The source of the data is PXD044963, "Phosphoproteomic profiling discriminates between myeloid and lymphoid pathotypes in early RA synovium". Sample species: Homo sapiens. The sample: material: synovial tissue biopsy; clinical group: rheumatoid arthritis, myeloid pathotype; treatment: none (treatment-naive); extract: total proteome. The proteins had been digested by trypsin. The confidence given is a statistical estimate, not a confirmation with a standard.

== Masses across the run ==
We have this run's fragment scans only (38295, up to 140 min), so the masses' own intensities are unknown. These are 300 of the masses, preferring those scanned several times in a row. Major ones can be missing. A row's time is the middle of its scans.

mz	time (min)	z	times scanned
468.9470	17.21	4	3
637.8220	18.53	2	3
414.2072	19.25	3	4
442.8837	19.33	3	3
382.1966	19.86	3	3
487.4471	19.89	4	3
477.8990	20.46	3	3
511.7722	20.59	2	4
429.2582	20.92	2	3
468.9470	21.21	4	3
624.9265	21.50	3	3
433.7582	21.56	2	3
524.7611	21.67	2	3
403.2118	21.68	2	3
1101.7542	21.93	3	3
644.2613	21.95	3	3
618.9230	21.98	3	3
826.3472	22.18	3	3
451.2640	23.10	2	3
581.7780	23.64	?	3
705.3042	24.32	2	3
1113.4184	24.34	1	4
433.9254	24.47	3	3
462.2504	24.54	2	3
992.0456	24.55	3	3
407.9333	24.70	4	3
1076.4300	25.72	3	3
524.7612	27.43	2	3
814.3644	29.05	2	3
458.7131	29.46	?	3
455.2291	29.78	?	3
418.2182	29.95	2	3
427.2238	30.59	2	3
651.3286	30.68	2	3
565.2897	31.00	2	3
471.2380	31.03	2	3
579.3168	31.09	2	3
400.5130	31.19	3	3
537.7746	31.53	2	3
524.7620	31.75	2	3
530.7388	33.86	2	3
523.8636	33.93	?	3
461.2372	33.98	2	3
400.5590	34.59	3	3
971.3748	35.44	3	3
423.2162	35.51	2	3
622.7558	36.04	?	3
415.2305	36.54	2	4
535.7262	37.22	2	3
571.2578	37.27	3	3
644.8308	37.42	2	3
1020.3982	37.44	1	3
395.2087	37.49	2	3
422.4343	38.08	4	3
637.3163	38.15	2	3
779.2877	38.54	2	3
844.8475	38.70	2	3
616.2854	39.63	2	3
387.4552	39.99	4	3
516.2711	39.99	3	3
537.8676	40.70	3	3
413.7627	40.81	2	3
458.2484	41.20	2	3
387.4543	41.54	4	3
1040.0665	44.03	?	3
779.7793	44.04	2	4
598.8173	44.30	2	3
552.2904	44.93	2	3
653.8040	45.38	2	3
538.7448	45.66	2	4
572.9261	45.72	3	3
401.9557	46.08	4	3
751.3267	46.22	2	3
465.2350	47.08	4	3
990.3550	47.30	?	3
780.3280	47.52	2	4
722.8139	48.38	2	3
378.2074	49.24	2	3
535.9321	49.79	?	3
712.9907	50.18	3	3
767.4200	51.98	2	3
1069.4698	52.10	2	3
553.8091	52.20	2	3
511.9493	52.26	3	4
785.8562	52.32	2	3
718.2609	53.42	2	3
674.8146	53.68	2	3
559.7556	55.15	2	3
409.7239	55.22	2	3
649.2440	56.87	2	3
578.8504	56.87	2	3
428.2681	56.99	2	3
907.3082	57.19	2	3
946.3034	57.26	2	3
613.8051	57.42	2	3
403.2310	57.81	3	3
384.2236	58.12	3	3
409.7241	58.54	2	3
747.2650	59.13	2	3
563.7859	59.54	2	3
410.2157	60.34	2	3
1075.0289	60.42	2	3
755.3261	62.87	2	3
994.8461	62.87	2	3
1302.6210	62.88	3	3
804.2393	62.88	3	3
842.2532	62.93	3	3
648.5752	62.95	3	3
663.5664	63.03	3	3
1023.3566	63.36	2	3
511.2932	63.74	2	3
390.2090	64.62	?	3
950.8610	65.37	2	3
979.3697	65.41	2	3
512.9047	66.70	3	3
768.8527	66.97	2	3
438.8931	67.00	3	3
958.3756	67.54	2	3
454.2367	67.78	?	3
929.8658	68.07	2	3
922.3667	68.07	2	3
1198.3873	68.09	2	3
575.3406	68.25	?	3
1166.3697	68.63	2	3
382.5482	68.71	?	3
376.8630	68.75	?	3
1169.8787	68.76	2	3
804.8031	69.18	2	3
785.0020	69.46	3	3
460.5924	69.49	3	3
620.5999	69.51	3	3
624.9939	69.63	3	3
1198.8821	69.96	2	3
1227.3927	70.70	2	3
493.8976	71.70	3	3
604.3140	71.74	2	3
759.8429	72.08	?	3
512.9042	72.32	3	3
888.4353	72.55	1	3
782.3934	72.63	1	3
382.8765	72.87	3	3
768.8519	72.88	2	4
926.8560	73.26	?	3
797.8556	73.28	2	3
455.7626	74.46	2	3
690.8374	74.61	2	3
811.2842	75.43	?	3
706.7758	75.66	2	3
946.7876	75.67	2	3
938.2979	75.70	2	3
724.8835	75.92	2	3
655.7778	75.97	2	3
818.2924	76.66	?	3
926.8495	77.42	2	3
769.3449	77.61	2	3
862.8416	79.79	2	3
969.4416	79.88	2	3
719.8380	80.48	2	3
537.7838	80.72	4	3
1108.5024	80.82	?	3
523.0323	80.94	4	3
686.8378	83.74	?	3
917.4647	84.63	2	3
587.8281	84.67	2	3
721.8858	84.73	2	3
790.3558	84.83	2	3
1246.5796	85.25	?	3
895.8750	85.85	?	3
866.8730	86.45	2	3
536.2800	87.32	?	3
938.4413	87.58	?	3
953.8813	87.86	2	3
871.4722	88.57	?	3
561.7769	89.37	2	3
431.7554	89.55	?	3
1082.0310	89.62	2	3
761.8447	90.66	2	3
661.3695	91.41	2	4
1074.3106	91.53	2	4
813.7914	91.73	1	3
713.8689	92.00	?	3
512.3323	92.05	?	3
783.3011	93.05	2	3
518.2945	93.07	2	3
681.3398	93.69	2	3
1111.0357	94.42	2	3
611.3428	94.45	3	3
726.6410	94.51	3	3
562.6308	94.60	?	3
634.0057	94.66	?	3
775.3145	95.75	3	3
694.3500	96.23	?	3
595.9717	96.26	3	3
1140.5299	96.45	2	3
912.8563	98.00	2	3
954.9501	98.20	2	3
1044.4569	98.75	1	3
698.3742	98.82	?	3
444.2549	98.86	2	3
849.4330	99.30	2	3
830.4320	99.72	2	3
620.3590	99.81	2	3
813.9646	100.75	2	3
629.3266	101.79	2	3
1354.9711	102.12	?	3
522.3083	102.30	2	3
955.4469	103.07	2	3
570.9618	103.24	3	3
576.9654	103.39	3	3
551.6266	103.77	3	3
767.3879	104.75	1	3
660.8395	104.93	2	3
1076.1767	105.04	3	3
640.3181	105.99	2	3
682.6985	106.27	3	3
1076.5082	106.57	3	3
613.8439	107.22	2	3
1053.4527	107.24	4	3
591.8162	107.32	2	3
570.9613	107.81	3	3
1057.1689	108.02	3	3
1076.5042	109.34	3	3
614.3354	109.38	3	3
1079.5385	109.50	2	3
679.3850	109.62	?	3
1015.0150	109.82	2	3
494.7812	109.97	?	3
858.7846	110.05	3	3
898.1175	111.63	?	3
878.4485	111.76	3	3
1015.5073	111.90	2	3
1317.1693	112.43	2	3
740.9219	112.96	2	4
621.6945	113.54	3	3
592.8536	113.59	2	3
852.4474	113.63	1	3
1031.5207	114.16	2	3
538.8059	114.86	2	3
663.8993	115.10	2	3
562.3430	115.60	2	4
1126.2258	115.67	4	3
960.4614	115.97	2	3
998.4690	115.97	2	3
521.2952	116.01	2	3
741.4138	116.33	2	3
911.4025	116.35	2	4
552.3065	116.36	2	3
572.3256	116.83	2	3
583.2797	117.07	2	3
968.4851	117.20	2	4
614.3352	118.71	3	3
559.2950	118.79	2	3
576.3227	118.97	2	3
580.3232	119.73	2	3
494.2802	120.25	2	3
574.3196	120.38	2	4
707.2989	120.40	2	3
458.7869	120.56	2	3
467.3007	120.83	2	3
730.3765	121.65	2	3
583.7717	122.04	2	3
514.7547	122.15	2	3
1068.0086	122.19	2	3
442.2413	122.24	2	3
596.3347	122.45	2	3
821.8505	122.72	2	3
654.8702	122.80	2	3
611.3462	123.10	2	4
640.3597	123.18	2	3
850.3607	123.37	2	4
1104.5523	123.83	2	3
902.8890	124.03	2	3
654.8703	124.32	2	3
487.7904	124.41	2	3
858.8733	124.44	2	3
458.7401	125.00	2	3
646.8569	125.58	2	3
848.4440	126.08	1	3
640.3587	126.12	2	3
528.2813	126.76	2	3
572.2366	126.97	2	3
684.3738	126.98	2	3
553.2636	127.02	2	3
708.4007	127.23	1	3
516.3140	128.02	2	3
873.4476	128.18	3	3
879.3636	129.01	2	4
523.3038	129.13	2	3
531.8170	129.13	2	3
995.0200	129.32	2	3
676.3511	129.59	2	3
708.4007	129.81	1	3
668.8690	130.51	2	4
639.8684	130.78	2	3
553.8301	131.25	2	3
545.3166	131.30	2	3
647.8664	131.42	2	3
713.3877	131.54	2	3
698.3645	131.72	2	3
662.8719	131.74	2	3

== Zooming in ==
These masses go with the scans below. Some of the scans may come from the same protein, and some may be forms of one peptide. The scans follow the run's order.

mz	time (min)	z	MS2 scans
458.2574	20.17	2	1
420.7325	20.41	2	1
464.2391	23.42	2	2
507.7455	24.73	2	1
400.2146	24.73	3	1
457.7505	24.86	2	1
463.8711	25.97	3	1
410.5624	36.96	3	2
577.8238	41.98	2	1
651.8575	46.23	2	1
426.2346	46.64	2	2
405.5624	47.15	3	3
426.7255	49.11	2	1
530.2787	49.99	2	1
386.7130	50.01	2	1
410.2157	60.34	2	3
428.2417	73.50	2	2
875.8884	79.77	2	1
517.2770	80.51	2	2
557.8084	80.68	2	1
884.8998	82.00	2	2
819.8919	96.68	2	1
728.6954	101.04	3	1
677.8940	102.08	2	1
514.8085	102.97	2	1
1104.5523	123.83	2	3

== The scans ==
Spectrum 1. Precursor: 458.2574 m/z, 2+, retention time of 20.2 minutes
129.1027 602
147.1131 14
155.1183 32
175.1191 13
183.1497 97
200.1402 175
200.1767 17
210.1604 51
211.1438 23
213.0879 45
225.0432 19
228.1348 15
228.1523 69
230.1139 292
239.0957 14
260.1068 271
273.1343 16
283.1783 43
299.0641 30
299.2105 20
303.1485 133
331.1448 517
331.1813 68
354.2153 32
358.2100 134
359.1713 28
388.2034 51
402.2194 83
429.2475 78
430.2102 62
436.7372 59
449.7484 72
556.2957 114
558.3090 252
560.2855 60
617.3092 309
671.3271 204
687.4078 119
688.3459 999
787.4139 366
Peaks accounted for: {"y7": 688.3459, "internal-AGMA": 331.1448, "y8": 787.4139, "y6": 617.3092, "y2": 230.1139, "internal-AGM": 260.1068, "b6": 558.3090, "y7-NH3": 671.3271, "internal-AK": 200.1402, "y3": 358.2100, "y4": 429.2475, "precursor-NH3^2": 449.7484, "internal-MAK": 331.1813, "y5": 560.2855, "b2-H2O": 210.1604, "internal-GMAK": 388.2034, "y2-NH3": 213.0879, "b2-NH3": 211.1438, "b3": 299.2105, "a2": 200.1767, "internal-VAG": 228.1348}
Proposed sequence: KVAGMAKPN (prob. 99%)

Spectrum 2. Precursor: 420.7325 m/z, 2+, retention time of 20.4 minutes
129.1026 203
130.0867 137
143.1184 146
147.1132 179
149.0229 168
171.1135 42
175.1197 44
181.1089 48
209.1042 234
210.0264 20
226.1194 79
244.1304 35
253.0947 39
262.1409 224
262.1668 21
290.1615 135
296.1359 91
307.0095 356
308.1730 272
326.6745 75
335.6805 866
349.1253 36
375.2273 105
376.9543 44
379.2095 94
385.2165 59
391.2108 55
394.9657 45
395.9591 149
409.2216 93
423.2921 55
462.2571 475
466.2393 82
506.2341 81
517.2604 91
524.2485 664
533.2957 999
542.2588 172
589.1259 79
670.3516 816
Peaks accounted for: {"y5": 533.2957, "y6^2": 335.6805, "y6": 670.3516, "y4": 462.2571, "b3": 308.1730, "internal-HA": 209.1042, "y2": 262.1409, "y1-H2O": 129.1026, "y1": 147.1132, "a2": 143.1184, "y1-NH3": 130.0867, "y3": 375.2273, "b4": 379.2095, "internal-HASL": 409.2216, "internal-HAS": 296.1359, "b5": 466.2393, "y6-H2O^2": 326.6745, "y7^2": 385.2165, "internal-HA-CO": 181.1089, "b2": 171.1135, "y2-H2O": 244.1304}
Proposed sequence: AVHASLDK (prob. 99%)

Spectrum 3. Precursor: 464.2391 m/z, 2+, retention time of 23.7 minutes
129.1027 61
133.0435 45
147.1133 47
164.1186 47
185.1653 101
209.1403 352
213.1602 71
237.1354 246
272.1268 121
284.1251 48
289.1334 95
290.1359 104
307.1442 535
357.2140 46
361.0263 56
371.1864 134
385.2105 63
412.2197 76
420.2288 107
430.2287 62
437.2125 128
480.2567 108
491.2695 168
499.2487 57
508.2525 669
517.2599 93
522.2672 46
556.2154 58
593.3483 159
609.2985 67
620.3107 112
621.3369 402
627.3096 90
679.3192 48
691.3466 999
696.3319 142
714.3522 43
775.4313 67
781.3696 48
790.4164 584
Peaks accounted for: {"y6": 691.3466, "b5": 508.2525, "y7": 790.4164, "y2": 307.1442, "b6": 621.3369, "a2": 209.1403, "b2": 237.1354, "y4": 491.2695, "b4": 437.2125, "internal-AEA": 272.1268, "y5": 620.3107, "a5": 480.2567, "y3": 420.2288, "y2-H2O": 289.1334, "internal-AEAI": 385.2105, "y1-H2O": 129.1027, "b7": 781.3696, "y1": 147.1133, "imm. C(cam)": 133.0435}
Proposed sequence: HVAEAIC(+57.02)K (prob. 99%)

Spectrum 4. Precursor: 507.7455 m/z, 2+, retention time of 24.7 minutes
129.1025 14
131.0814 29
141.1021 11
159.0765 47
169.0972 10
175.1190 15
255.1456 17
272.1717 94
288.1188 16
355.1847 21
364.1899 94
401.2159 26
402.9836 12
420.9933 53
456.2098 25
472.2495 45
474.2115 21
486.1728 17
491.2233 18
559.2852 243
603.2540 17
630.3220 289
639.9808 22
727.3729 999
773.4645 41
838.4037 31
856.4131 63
Peaks accounted for: {"y7": 727.3729, "y6": 630.3220, "y5": 559.2852, "y2": 272.1717, "y7^2": 364.1899, "y8": 856.4131, "b2": 159.0765, "y4": 472.2495, "y8-H2O": 838.4037, "a2": 131.0814, "y3": 401.2159, "b5": 456.2098, "y7-H2O^2": 355.1847, "y2-NH3": 255.1456, "b3": 288.1188, "y1": 175.1190, "internal-PA-CO": 141.1021, "internal-PA": 169.0972}
Proposed sequence: SAQ(+0.98)PASAEPR (prob. 99%)

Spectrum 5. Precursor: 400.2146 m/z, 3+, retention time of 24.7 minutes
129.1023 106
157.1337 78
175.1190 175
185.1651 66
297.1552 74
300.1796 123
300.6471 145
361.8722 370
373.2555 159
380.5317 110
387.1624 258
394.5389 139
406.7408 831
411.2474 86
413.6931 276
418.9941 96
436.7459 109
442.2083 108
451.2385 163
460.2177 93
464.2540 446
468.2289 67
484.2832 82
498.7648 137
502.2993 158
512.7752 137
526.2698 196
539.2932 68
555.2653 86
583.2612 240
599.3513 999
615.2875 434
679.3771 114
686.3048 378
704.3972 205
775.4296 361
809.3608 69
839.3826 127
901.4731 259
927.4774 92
Peaks accounted for: {"y5": 599.3513, "y7^2": 406.7408, "y8^2": 464.2540, "y9^3": 361.8722, "b7^2": 413.6931, "b3": 387.1624, "b5-NH3": 583.2612, "y1": 175.1190, "y3": 373.2555, "y4": 502.2993, "b5^2": 300.6471, "precursor-NH3^3": 394.5389, "y5^2": 300.1796, "b7-NH3": 809.3608}
Proposed sequence: DRDGRPQ(+0.98)VVR (prob. 99%)

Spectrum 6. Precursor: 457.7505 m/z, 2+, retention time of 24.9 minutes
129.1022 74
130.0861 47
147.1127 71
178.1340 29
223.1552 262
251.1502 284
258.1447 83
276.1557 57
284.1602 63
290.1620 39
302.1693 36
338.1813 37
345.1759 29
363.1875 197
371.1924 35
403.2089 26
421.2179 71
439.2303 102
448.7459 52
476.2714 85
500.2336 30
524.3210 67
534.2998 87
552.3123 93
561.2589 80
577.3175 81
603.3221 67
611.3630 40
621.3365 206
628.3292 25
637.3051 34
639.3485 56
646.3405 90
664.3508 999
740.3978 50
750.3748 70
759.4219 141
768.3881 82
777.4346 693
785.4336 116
Peaks accounted for: {"y6": 664.3508, "y7": 777.4346, "b2": 251.1502, "a2": 223.1552, "b6-H2O": 621.3365, "y3": 363.1875, "y7-H2O": 759.4219, "b4": 439.2303, "b5": 552.3123, "y6-H2O": 646.3405, "b5-H2O": 534.2998, "y4": 476.2714, "y2-H2O": 258.1447, "b7": 768.3881, "y5": 577.3175, "y1-H2O": 129.1022, "b4-H2O": 421.2179, "y1": 147.1127, "b7-H2O": 750.3748, "a5": 524.3210, "internal-LST-H2O": 284.1602, "y2": 276.1557, "b6": 639.3485, "precursor-H2O^2": 448.7459, "a7": 740.3978, "y1-NH3": 130.0861, "b3": 338.1813, "internal-LST": 302.1693, "y3-H2O": 345.1759}
Proposed sequence: HLSTLSEK (prob. 99%)

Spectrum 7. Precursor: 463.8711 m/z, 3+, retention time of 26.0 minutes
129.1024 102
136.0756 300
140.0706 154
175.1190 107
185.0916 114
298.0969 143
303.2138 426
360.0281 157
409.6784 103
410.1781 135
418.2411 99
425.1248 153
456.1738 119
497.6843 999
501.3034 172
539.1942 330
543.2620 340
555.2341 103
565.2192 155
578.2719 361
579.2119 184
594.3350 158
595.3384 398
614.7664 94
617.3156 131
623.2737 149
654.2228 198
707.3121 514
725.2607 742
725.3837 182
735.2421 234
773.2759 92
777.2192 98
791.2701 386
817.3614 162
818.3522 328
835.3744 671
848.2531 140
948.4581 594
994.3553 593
Peaks accounted for: {"y6": 835.3744, "y7": 948.4581, "y5": 707.3121, "y2": 303.2138, "y4": 578.2719, "y8^2": 543.2620, "y6-NH3": 818.3522, "y6-H2O": 817.3614, "y9^2": 623.2737, "y1": 175.1190, "y6-NH3^2": 409.6784, "b4": 555.2341, "y3": 418.2411, "y9-NH3^2": 614.7664}
Proposed sequence: (+43.01)-TC(+57.02)HIQEC(+57.02)DKR (prob. 85%) or none of these (prob. 15%)

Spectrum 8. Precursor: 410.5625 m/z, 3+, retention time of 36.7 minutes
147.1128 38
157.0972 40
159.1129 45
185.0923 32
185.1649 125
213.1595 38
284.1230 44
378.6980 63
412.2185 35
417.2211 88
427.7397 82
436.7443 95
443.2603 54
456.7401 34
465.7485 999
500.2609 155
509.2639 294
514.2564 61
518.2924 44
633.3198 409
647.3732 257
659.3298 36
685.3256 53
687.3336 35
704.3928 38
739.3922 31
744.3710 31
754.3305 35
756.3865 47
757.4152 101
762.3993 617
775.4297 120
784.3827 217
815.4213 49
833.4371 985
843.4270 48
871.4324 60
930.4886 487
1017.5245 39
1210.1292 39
Peaks accounted for: {"y8^2": 465.7485, "y7": 833.4371, "y6": 762.3993, "y8": 930.4886, "y9^2": 509.2639, "y5": 647.3732, "y9-H2O^2": 500.2609, "a2": 185.1649, "y7^2": 417.2211, "y4-H2O": 443.2603, "y7-H2O": 815.4213, "internal-PAD": 284.1230, "internal-SP-CO": 157.0972, "y9": 1017.5245, "y1": 147.1128, "b2": 213.1595, "y8-H2O^2": 456.7401, "internal-SP": 185.0923}
Proposed sequence: VLSPADK(+58.01)TNVK (prob. 75%) or none of these (prob. 25%)

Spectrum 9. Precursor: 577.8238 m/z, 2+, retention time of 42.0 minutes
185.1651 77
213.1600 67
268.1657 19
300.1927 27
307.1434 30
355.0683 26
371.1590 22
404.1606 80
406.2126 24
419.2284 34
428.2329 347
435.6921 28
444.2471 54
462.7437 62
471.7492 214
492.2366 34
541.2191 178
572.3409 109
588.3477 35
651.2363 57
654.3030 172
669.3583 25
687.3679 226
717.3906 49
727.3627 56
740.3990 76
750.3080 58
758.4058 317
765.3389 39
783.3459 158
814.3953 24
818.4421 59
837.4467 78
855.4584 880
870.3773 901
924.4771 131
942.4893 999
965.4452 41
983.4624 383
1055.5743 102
Peaks accounted for: {"y9": 942.4893, "y8": 855.4584, "y8^2": 428.2329, "y7": 758.4058, "y6": 687.3679, "y9^2": 471.7492, "y9-H2O": 924.4771, "y5": 572.3409, "y10": 1055.5743, "y8-H2O": 837.4467, "a2": 185.1651, "y7-H2O": 740.3990, "b2": 213.1600, "y9-H2O^2": 462.7437, "y4": 444.2471, "y8-H2O^2": 419.2284, "b3": 300.1927, "y6-H2O": 669.3583, "internal-SPAD": 371.1590}
Proposed sequence: VLSPADKTN(-17.03)VK (prob. 70%) or none of these (prob. 30%)

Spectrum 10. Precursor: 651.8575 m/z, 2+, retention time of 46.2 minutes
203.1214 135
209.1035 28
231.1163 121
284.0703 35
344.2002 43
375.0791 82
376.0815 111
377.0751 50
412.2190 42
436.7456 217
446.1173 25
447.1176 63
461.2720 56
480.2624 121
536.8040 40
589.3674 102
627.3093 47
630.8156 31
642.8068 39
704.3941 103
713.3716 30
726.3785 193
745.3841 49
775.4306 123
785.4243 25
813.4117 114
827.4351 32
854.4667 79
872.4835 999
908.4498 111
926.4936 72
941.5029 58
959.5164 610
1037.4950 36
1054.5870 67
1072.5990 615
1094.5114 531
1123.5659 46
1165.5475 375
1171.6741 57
Peaks accounted for: {"y8": 872.4835, "y10": 1072.5990, "y9": 959.5164, "y8^2": 436.7456, "a2": 203.1214, "y7": 775.4306, "b2": 231.1163, "y9^2": 480.2624, "y6": 704.3941, "y5": 589.3674, "y8-H2O": 854.4667, "y10-H2O": 1054.5870, "y9-H2O": 941.5029, "y11": 1171.6741, "y4": 461.2720, "internal-PADKTN": 627.3093, "b3": 344.2002, "internal-PADK": 412.2190, "y10^2": 536.8040}
Proposed sequence: MVLSPADKTNVK (prob. 99%)

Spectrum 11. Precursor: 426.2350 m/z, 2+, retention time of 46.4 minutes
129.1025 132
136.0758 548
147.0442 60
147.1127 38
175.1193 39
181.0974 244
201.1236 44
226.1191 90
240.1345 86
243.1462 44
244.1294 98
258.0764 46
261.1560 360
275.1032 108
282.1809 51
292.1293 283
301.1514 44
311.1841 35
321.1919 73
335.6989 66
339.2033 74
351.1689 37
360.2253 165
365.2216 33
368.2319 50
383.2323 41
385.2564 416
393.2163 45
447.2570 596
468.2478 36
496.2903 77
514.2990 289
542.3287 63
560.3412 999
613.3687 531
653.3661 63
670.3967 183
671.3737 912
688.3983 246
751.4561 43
Peaks accounted for: {"y5": 560.3412, "y6-NH3": 671.3737, "y4": 447.2570, "imm. Y": 136.0758, "y2": 261.1560, "b2": 292.1293, "y6": 688.3983, "y3": 360.2253, "y1-H2O": 129.1025, "b2-NH3": 275.1032, "y2-NH3": 244.1294, "y6-H2O^2": 335.6989, "y5-H2O": 542.3287, "internal-IS": 201.1236, "y2-H2O": 243.1462, "internal-SVN": 301.1514, "y1": 147.1127}
Proposed sequence: YQISVNK (prob. 99%)

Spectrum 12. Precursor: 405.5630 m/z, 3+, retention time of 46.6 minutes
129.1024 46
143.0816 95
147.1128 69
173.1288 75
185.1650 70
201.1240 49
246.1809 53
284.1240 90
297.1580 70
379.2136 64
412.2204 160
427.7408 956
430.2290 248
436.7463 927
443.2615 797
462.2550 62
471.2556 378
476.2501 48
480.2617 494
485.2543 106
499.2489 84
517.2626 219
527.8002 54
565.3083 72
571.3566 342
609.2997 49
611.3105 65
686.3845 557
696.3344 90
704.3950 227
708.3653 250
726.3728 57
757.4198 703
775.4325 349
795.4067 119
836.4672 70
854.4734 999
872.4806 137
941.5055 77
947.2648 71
Against scan 10, the neutral mass is about 88.03 Da lighter. Recurring here: that scan's y6, y7, y8, y8^2 and y9^2. Shifted by that mass: that scan's b2 to 143.0816 (b1 here).
Peaks accounted for: {"y8-H2O": 854.4734, "y8-H2O^2": 427.7408, "y8^2": 436.7463, "y4-H2O": 443.2615, "y7-H2O": 757.4198, "y6-H2O": 686.3845, "y9^2": 480.2617, "y9-H2O^2": 471.2556, "y7": 775.4325, "y5-H2O": 571.3566, "y6": 704.3950, "internal-PADK": 412.2204, "y8": 872.4806, "b9^2": 485.2543, "b1": 143.0816, "internal-PAD": 284.1240, "y9-H2O": 941.5055, "internal-LS-CO": 173.1288, "y1": 147.1128, "y7-H2O^2": 379.2136, "y10-H2O^2": 527.8002, "y2": 246.1809, "internal-LS": 201.1240, "b9-H2O^2": 476.2501, "y1-H2O": 129.1024}
Proposed sequence: (+43.01)-VLSPADKTNVK (prob. 85%) or none of these (prob. 15%)

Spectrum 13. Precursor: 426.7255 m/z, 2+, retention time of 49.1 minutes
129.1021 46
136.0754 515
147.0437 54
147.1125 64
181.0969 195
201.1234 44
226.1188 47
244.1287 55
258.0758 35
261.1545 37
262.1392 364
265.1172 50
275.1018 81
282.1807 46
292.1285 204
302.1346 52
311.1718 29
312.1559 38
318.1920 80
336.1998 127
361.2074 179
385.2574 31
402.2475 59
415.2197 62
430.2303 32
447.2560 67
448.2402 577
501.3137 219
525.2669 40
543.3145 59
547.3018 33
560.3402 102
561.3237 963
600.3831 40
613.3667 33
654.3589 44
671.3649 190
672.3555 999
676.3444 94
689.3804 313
Relative to scan 11, this peptide measures about 0.98 Da heavier. Recurring here: scan 11's b2 and y1. Moved by the same mass: scan 11's y2 to 262.1392, y3 to 361.2074, y4 to 448.2402, y5 to 561.3237, y6 to 689.3804.
Peaks accounted for: {"y6-NH3": 672.3555, "y5": 561.3237, "y4": 448.2402, "imm. Y": 136.0754, "y2": 262.1392, "y6": 689.3804, "b2": 292.1285, "y6-H2O": 671.3649, "y3": 361.2074, "b2-NH3": 275.1018, "y1": 147.1125, "internal-ISVN(+0.98)": 415.2197, "y5-H2O": 543.3145, "y2-H2O": 244.1287, "internal-SVN(+0.98)": 302.1346, "y1-H2O": 129.1021, "internal-IS": 201.1234, "y4-H2O": 430.2303}
Proposed sequence: YQISVN(+0.98)K (prob. 98%)

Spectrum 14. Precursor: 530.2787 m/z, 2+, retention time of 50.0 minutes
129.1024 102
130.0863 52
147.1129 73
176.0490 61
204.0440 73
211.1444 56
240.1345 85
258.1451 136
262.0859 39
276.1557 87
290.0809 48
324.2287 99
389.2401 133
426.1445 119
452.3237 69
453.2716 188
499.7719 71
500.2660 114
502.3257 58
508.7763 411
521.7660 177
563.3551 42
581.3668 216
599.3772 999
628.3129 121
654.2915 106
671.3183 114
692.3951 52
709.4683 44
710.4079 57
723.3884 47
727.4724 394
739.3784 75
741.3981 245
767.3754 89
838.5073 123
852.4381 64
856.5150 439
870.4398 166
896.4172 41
Peaks accounted for: {"y7": 856.5150, "y6": 727.4724, "precursor-NH3^2": 521.7660, "y2-H2O": 258.1451, "y3": 389.2401, "y7-H2O": 838.5073, "b5": 671.3183, "b5-NH3": 654.2915, "y1-H2O": 129.1024, "b6-NH3": 767.3754, "y2": 276.1557, "y1": 147.1129, "b1": 204.0440, "internal-LPKL": 452.3237, "a1": 176.0490, "y1-NH3": 130.0863, "y6-H2O": 709.4683, "b7-NH3": 896.4172}
Proposed sequence: (+43.01)-C(+57.02)ELPKLEK (prob. 90%)

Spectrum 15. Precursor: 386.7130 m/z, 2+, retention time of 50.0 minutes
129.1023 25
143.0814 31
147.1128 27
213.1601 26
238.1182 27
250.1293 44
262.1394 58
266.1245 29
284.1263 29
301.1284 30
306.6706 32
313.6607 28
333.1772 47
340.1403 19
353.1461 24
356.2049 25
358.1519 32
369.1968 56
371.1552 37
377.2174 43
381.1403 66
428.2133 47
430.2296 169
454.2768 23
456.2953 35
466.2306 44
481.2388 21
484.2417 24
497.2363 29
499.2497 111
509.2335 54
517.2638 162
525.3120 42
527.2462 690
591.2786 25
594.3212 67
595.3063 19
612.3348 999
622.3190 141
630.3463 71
Against scan 12, this peptide measures about 442.26 Da lighter. The peaks in common include that scan's b1 and y1. Moved by the same mass: that scan's y6 to 262.1394 (y2 here), y7 to 333.1772 (y3 here), y8 to 430.2296 (y4 here).
Peaks accounted for: {"y6-H2O": 612.3348, "y4": 430.2296, "y5": 517.2638, "y5-H2O": 499.2497, "y6": 630.3463, "y2": 262.1394, "y3": 333.1772, "y5-H2O^2": 250.1293, "internal-SPAD": 371.1552, "y6-H2O^2": 306.6706, "b1": 143.0814, "internal-PAD": 284.1263, "y1": 147.1128, "y1-H2O": 129.1023}
Proposed sequence: (+43.01)-VLSPADK (prob. 90%)

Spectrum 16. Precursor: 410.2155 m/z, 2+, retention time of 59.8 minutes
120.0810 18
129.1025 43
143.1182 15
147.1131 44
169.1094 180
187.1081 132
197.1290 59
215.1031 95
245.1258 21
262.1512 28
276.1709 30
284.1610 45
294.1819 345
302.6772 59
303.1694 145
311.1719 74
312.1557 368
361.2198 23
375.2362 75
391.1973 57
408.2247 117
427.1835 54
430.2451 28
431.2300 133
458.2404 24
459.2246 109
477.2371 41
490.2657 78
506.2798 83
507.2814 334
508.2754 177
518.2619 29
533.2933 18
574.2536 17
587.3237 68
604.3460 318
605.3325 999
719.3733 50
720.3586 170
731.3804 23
Peaks accounted for: {"y5": 605.3325, "b3": 312.1557, "y2": 294.1819, "y4": 508.2754, "y6": 720.3586, "y5^2": 303.1694, "a2": 187.1081, "internal-PVN(+0.98)F": 459.2246, "b2": 215.1031, "y4-H2O": 490.2657, "internal-PV": 197.1290, "y3-H2O": 391.1973, "internal-DPVN(+0.98)": 427.1835, "a3": 284.1610, "y1": 147.1131, "y1-H2O": 129.1025, "y2-H2O": 276.1709, "imm. F": 120.0810}
Proposed sequence: VDPVN(+0.98)FK (prob. 45%) or none of these (prob. 55%)

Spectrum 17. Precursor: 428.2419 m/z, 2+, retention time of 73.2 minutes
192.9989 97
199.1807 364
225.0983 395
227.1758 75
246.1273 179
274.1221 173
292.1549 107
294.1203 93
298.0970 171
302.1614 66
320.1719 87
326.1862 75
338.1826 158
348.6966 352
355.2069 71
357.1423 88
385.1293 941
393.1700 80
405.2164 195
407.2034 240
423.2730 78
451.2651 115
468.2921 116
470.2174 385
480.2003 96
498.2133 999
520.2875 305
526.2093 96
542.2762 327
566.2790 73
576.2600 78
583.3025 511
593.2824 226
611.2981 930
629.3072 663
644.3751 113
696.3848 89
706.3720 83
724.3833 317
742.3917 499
Peaks accounted for: {"internal-LSHC(+57.02)": 498.2133, "internal-SHC(+57.02)": 385.1293, "b5": 611.2981, "y5": 629.3072, "a5": 583.3025, "y6": 742.3917, "a2": 199.1807, "y4": 542.2762, "b6": 724.3833, "b5-H2O": 593.2824, "y3": 405.2164, "internal-LSH": 338.1826, "b4": 451.2651, "a6": 696.3848, "internal-LSH-H2O": 320.1719, "b6-H2O": 706.3720, "a4": 423.2730, "b2": 227.1758}
Proposed sequence: LLSHC(+57.02)LL (prob. 99%)

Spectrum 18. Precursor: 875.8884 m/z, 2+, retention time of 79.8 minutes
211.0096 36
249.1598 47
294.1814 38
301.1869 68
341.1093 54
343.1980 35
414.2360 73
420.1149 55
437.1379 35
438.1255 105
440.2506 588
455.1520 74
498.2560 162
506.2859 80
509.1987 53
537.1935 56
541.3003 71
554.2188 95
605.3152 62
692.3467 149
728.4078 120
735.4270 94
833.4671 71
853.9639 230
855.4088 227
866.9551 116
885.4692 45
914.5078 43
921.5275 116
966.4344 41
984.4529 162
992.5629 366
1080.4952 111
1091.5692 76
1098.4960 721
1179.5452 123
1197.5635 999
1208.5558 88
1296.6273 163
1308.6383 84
Peaks accounted for: {"y10": 1197.5635, "y9": 1098.4960, "y7": 855.4088, "y11": 1296.6273, "y8": 984.4529, "y6": 692.3467, "y10-H2O": 1179.5452, "b4-NH3": 438.1255, "b5": 554.2188, "b4": 455.1520, "y5": 605.3152, "b5-NH3": 537.1935, "b3": 341.1093, "y8-H2O": 966.4344, "b4-H2O": 437.1379}
Proposed sequence: D(-18.01)NENVVNEYSSELEK (prob. 70%) or DNE(-18.01)NVVNEYSSELEK (prob. 15%)
The doubt is over which residue is modified.

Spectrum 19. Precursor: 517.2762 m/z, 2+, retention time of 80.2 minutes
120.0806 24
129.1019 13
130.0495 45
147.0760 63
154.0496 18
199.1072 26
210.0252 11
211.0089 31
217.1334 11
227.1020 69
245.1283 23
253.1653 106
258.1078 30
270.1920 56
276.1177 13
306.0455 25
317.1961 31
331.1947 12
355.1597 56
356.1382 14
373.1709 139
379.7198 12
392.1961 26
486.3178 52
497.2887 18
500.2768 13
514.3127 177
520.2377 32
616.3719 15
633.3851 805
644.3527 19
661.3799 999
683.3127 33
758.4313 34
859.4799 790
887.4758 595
Peaks accounted for: {"b5": 661.3799, "a5": 633.3851, "a7": 859.4799, "b7": 887.4758, "b4": 514.3127, "y3": 373.1709, "b2-NH3": 253.1653, "internal-PQ(+0.98)": 227.1020, "y1": 147.0760, "b2": 270.1920, "y3-H2O": 355.1597, "a4": 486.3178, "y1-NH3": 130.0495, "b6": 758.4313, "y4": 520.2377, "y2-H2O": 258.1078, "internal-PFF": 392.1961, "internal-PQ(+0.98)-CO": 199.1072, "imm. F": 120.0806, "internal-PF": 245.1283, "b5-NH3": 644.3527, "b4-NH3": 497.2887, "y2": 276.1177, "b6^2": 379.7198, "b5^2": 331.1947, "internal-PF-CO": 217.1334}
Proposed sequence: IRPFFPQ(+0.98)Q (prob. 99%)

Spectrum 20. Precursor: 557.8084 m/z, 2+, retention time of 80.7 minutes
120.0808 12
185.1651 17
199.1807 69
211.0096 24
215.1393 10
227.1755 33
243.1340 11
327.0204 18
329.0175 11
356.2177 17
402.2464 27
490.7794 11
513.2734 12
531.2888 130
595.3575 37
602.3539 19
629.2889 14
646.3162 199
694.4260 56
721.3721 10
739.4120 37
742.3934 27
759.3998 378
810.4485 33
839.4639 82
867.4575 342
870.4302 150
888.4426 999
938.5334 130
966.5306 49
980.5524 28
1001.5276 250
Peaks accounted for: {"y7": 888.4426, "y6": 759.3998, "y8": 1001.5276, "y5": 646.3162, "y7-H2O": 870.4302, "y4": 531.2888, "a2": 199.1807, "b2": 227.1755, "y3": 402.2464, "b3": 356.2177, "y5-NH3": 629.2889, "y4-H2O": 513.2734, "internal-LE": 243.1340, "internal-LE-CO": 215.1393}
Proposed sequence: LLELDENLR (prob. 99%)

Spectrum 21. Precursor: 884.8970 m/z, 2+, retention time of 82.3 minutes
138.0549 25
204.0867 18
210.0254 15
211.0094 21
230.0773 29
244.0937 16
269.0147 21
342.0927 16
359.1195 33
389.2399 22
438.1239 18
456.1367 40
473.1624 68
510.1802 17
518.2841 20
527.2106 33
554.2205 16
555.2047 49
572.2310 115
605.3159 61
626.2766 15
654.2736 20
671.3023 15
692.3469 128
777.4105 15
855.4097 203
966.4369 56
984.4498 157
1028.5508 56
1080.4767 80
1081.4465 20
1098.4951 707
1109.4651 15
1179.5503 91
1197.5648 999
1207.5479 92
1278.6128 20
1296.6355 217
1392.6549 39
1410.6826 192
Peaks accounted for: {"y10": 1197.5648, "y9": 1098.4951, "y11": 1296.6355, "y7": 855.4097, "y12": 1410.6826, "y8": 984.4498, "y6": 692.3469, "b5": 572.2310, "y10-H2O": 1179.5503, "y9-H2O": 1080.4767, "b4": 473.1624, "y5": 605.3159, "y8-H2O": 966.4369, "b5-NH3": 555.2047, "b4-NH3": 456.1367, "y12-H2O": 1392.6549, "b3": 359.1195, "b2": 230.0773, "y3": 389.2399, "b6-NH3": 654.2736, "y4": 518.2841, "y11-H2O": 1278.6128, "internal-NE": 244.0937, "b3-NH3": 342.0927, "b5-H2O": 554.2205, "b6": 671.3023}
Proposed sequence: DNENVVNEYSSELEK (prob. 99%)

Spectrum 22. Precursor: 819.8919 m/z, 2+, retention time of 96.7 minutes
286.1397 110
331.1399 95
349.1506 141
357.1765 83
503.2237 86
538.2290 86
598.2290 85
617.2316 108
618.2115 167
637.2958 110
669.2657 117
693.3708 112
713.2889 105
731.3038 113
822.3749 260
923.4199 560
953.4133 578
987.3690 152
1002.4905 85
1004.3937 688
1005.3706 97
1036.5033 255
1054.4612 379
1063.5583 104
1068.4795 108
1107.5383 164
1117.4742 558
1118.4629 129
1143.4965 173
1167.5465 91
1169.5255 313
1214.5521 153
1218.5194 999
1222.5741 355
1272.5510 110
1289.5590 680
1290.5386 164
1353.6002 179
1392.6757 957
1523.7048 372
Peaks accounted for: {"b14": 1392.6757, "b15": 1523.7048, "y11": 1169.5255, "b3": 286.1397, "y10": 1068.4795, "y6": 713.2889, "b11": 1063.5583, "b4": 357.1765}
Proposed sequence: VADALTNAVAHVDDMP (prob. 99%)

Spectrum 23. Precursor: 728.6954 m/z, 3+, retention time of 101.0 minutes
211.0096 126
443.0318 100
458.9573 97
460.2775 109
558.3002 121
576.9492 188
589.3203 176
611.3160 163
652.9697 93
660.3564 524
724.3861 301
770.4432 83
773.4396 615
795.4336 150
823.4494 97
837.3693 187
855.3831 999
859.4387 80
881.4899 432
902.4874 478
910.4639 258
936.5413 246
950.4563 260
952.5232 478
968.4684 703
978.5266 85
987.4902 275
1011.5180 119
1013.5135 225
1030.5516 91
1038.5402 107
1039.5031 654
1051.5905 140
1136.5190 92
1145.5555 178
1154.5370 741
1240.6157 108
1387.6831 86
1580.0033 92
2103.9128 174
Peaks accounted for: {"b7": 855.3831, "b10": 1154.5370, "b8": 968.4684, "b9": 1039.5031, "y7": 773.4396, "y6": 660.3564, "y8": 902.4874, "b8-H2O": 950.4563, "y9-NH3": 1013.5135, "b7-H2O": 837.3693, "y5": 589.3203, "y4": 460.2775, "b10-H2O": 1136.5190, "y9": 1030.5516}
Proposed sequence: EDVRPEEIADQELAEALQ(+0.98)K (prob. 95%)

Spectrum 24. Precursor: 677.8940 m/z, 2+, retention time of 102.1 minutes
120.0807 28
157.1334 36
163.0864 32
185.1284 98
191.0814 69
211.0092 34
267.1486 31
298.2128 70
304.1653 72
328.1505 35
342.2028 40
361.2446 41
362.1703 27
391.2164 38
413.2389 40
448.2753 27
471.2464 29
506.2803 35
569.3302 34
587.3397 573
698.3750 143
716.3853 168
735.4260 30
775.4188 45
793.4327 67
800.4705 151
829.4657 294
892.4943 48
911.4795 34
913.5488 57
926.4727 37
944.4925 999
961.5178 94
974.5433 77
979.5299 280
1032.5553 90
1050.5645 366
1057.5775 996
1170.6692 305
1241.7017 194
Peaks accounted for: {"y8": 944.4925, "y9": 1057.5775, "y5": 587.3397, "y10": 1170.6692, "y7": 829.4657, "y11": 1241.7017, "y6": 716.3853, "y6-H2O": 698.3750, "b2": 185.1284, "b3": 298.2128, "y3": 361.2446, "internal-ILD": 342.2028, "internal-AILD": 413.2389, "a2": 157.1334, "internal-PQ(+0.98)T": 328.1505, "y5-H2O": 569.3302, "internal-LDIE": 471.2464}
Proposed sequence: IAILDIEPQ(+0.98)TLK (prob. 98%)

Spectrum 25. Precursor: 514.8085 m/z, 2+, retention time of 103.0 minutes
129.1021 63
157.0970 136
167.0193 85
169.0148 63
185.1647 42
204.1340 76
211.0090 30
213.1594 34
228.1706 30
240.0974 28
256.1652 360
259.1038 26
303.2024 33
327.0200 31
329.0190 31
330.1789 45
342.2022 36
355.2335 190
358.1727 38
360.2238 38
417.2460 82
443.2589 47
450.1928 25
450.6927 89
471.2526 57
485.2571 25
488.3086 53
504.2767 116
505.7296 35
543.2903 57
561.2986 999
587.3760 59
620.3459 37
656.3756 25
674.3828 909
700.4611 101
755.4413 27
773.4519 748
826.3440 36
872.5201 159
Peaks accounted for: {"y7": 561.2986, "y8": 674.3828, "y9": 773.4519, "b2": 256.1652, "b3": 355.2335, "y10": 872.5201, "b1": 157.0970, "y6": 504.2767, "y5": 417.2460, "y2": 204.1340, "a1": 129.1021, "y7-H2O": 543.2903, "internal-VL-CO": 185.1647, "y4": 360.2238, "internal-VL": 213.1594, "y3": 303.2024, "a2": 228.1706, "y9-H2O": 755.4413, "internal-GSGG": 259.1038, "y8-H2O": 656.3756}
Proposed sequence: (+43.01)-LVVLGSGGVGK (prob. 85%) or none of these (prob. 15%)

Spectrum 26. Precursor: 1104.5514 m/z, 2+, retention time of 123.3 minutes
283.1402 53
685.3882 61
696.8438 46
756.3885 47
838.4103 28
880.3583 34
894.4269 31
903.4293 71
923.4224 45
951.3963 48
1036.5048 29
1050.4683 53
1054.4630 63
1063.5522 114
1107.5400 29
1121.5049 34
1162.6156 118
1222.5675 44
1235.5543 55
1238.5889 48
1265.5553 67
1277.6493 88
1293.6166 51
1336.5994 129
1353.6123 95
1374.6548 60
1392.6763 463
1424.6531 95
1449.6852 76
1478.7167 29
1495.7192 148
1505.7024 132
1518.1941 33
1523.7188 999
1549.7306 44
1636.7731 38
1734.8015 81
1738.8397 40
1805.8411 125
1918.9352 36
Relative to scan 22, the neutral mass is about 569.32 Da heavier. The peaks in common include that scan's b11, b14 and b15. Shifted by that mass: that scan's y11 to 1738.8397 (y17 here).
Peaks accounted for: {"b15": 1523.7188, "b14": 1392.6763, "a15": 1495.7192, "b15-H2O": 1505.7024, "b18": 1805.8411, "b12": 1162.6156, "b11": 1063.5522, "b13": 1277.6493, "b17": 1734.8015, "b18^2": 903.4293, "y7": 685.3882, "b14-H2O": 1374.6548, "internal-PNA": 283.1402, "b8": 756.3885, "b14^2": 696.8438, "y17": 1738.8397, "b19": 1918.9352, "b18-H2O^2": 894.4269}
Proposed sequence: VADALTNAVAHVDDMPNALSAL (prob. 90%)

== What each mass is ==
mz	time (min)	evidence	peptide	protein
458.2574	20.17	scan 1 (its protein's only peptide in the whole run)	KVAGMAKPN	FABP4 (rests on one peptide)
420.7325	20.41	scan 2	AVHASLDK	HBA1 (or a close relative)
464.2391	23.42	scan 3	HVAEAIC(+57.02)K	APOB
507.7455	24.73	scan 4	SAQ(+0.98)PASAEPR	TLN1
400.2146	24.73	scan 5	DRDGRPQ(+0.98)VVR	TNXB
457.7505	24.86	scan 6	HLSTLSEK	APOA1
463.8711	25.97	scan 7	(+43.01)-TC(+57.02)HIQEC(+57.02)DKR	THBS1
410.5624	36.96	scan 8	VLSPADK(+58.01)TNVK (uncertain)	HBA1 (or a close relative), if the peptide is right
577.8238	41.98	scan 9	VLSPADKTN(-17.03)VK (uncertain)	HBA1 (or a close relative), if the peptide is right
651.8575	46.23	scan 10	MVLSPADKTNVK	HBA1 (or a close relative)
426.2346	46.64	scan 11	YQISVNK	FGB
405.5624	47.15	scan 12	(+43.01)-VLSPADKTNVK	HBA1 (or a close relative)
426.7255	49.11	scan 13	YQISVN(+0.98)K	FGB
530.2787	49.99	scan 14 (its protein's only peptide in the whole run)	(+43.01)-C(+57.02)ELPKLEK	KIF5B (or a close relative) (rests on one peptide)
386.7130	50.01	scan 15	(+43.01)-VLSPADK	HBA1 (or a close relative)
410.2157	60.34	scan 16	VDPVN(+0.98)FK (only a guess)	HBA1 (or a close relative), if the peptide is right
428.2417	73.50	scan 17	LLSHC(+57.02)LL	HBA1 (or a close relative)
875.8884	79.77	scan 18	D(-18.01)NENVVNEYSSELEK (site uncertain)	FGB
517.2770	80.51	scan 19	IRPFFPQ(+0.98)Q	FGB
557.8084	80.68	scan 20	LLELDENLR	BPGM
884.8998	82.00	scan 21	DNENVVNEYSSELEK	FGB
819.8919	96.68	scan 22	VADALTNAVAHVDDMP	HBA1 (or a close relative)
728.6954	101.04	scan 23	EDVRPEEIADQELAEALQ(+0.98)K	DDI2
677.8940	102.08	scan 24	IAILDIEPQ(+0.98)TLK	MPP1
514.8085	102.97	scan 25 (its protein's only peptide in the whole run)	(+43.01)-LVVLGSGGVGK	RAP1B (or a close relative) (rests on one peptide)
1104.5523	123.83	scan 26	VADALTNAVAHVDDMPNALSAL	HBA1 (or a close relative)

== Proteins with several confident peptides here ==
- Scans 2, 10, 12, 15, 17, 22 and 26: 7 peptides of Hemoglobin subunit alpha (HBA1, P69905). These scans cover residues 1-12, 63-84, 101-107 and 121-128 of its 142 residues. 1 of the peptides could also come from a close relative. Scans 8, 9 and 16 may belong here too.
- Scans 11, 13, 18, 19 and 21: 3 peptides of Fibrinogen beta chain (FGB, P02675). These scans cover residues 164-178, 368-374 and 484-491 of its 491 residues.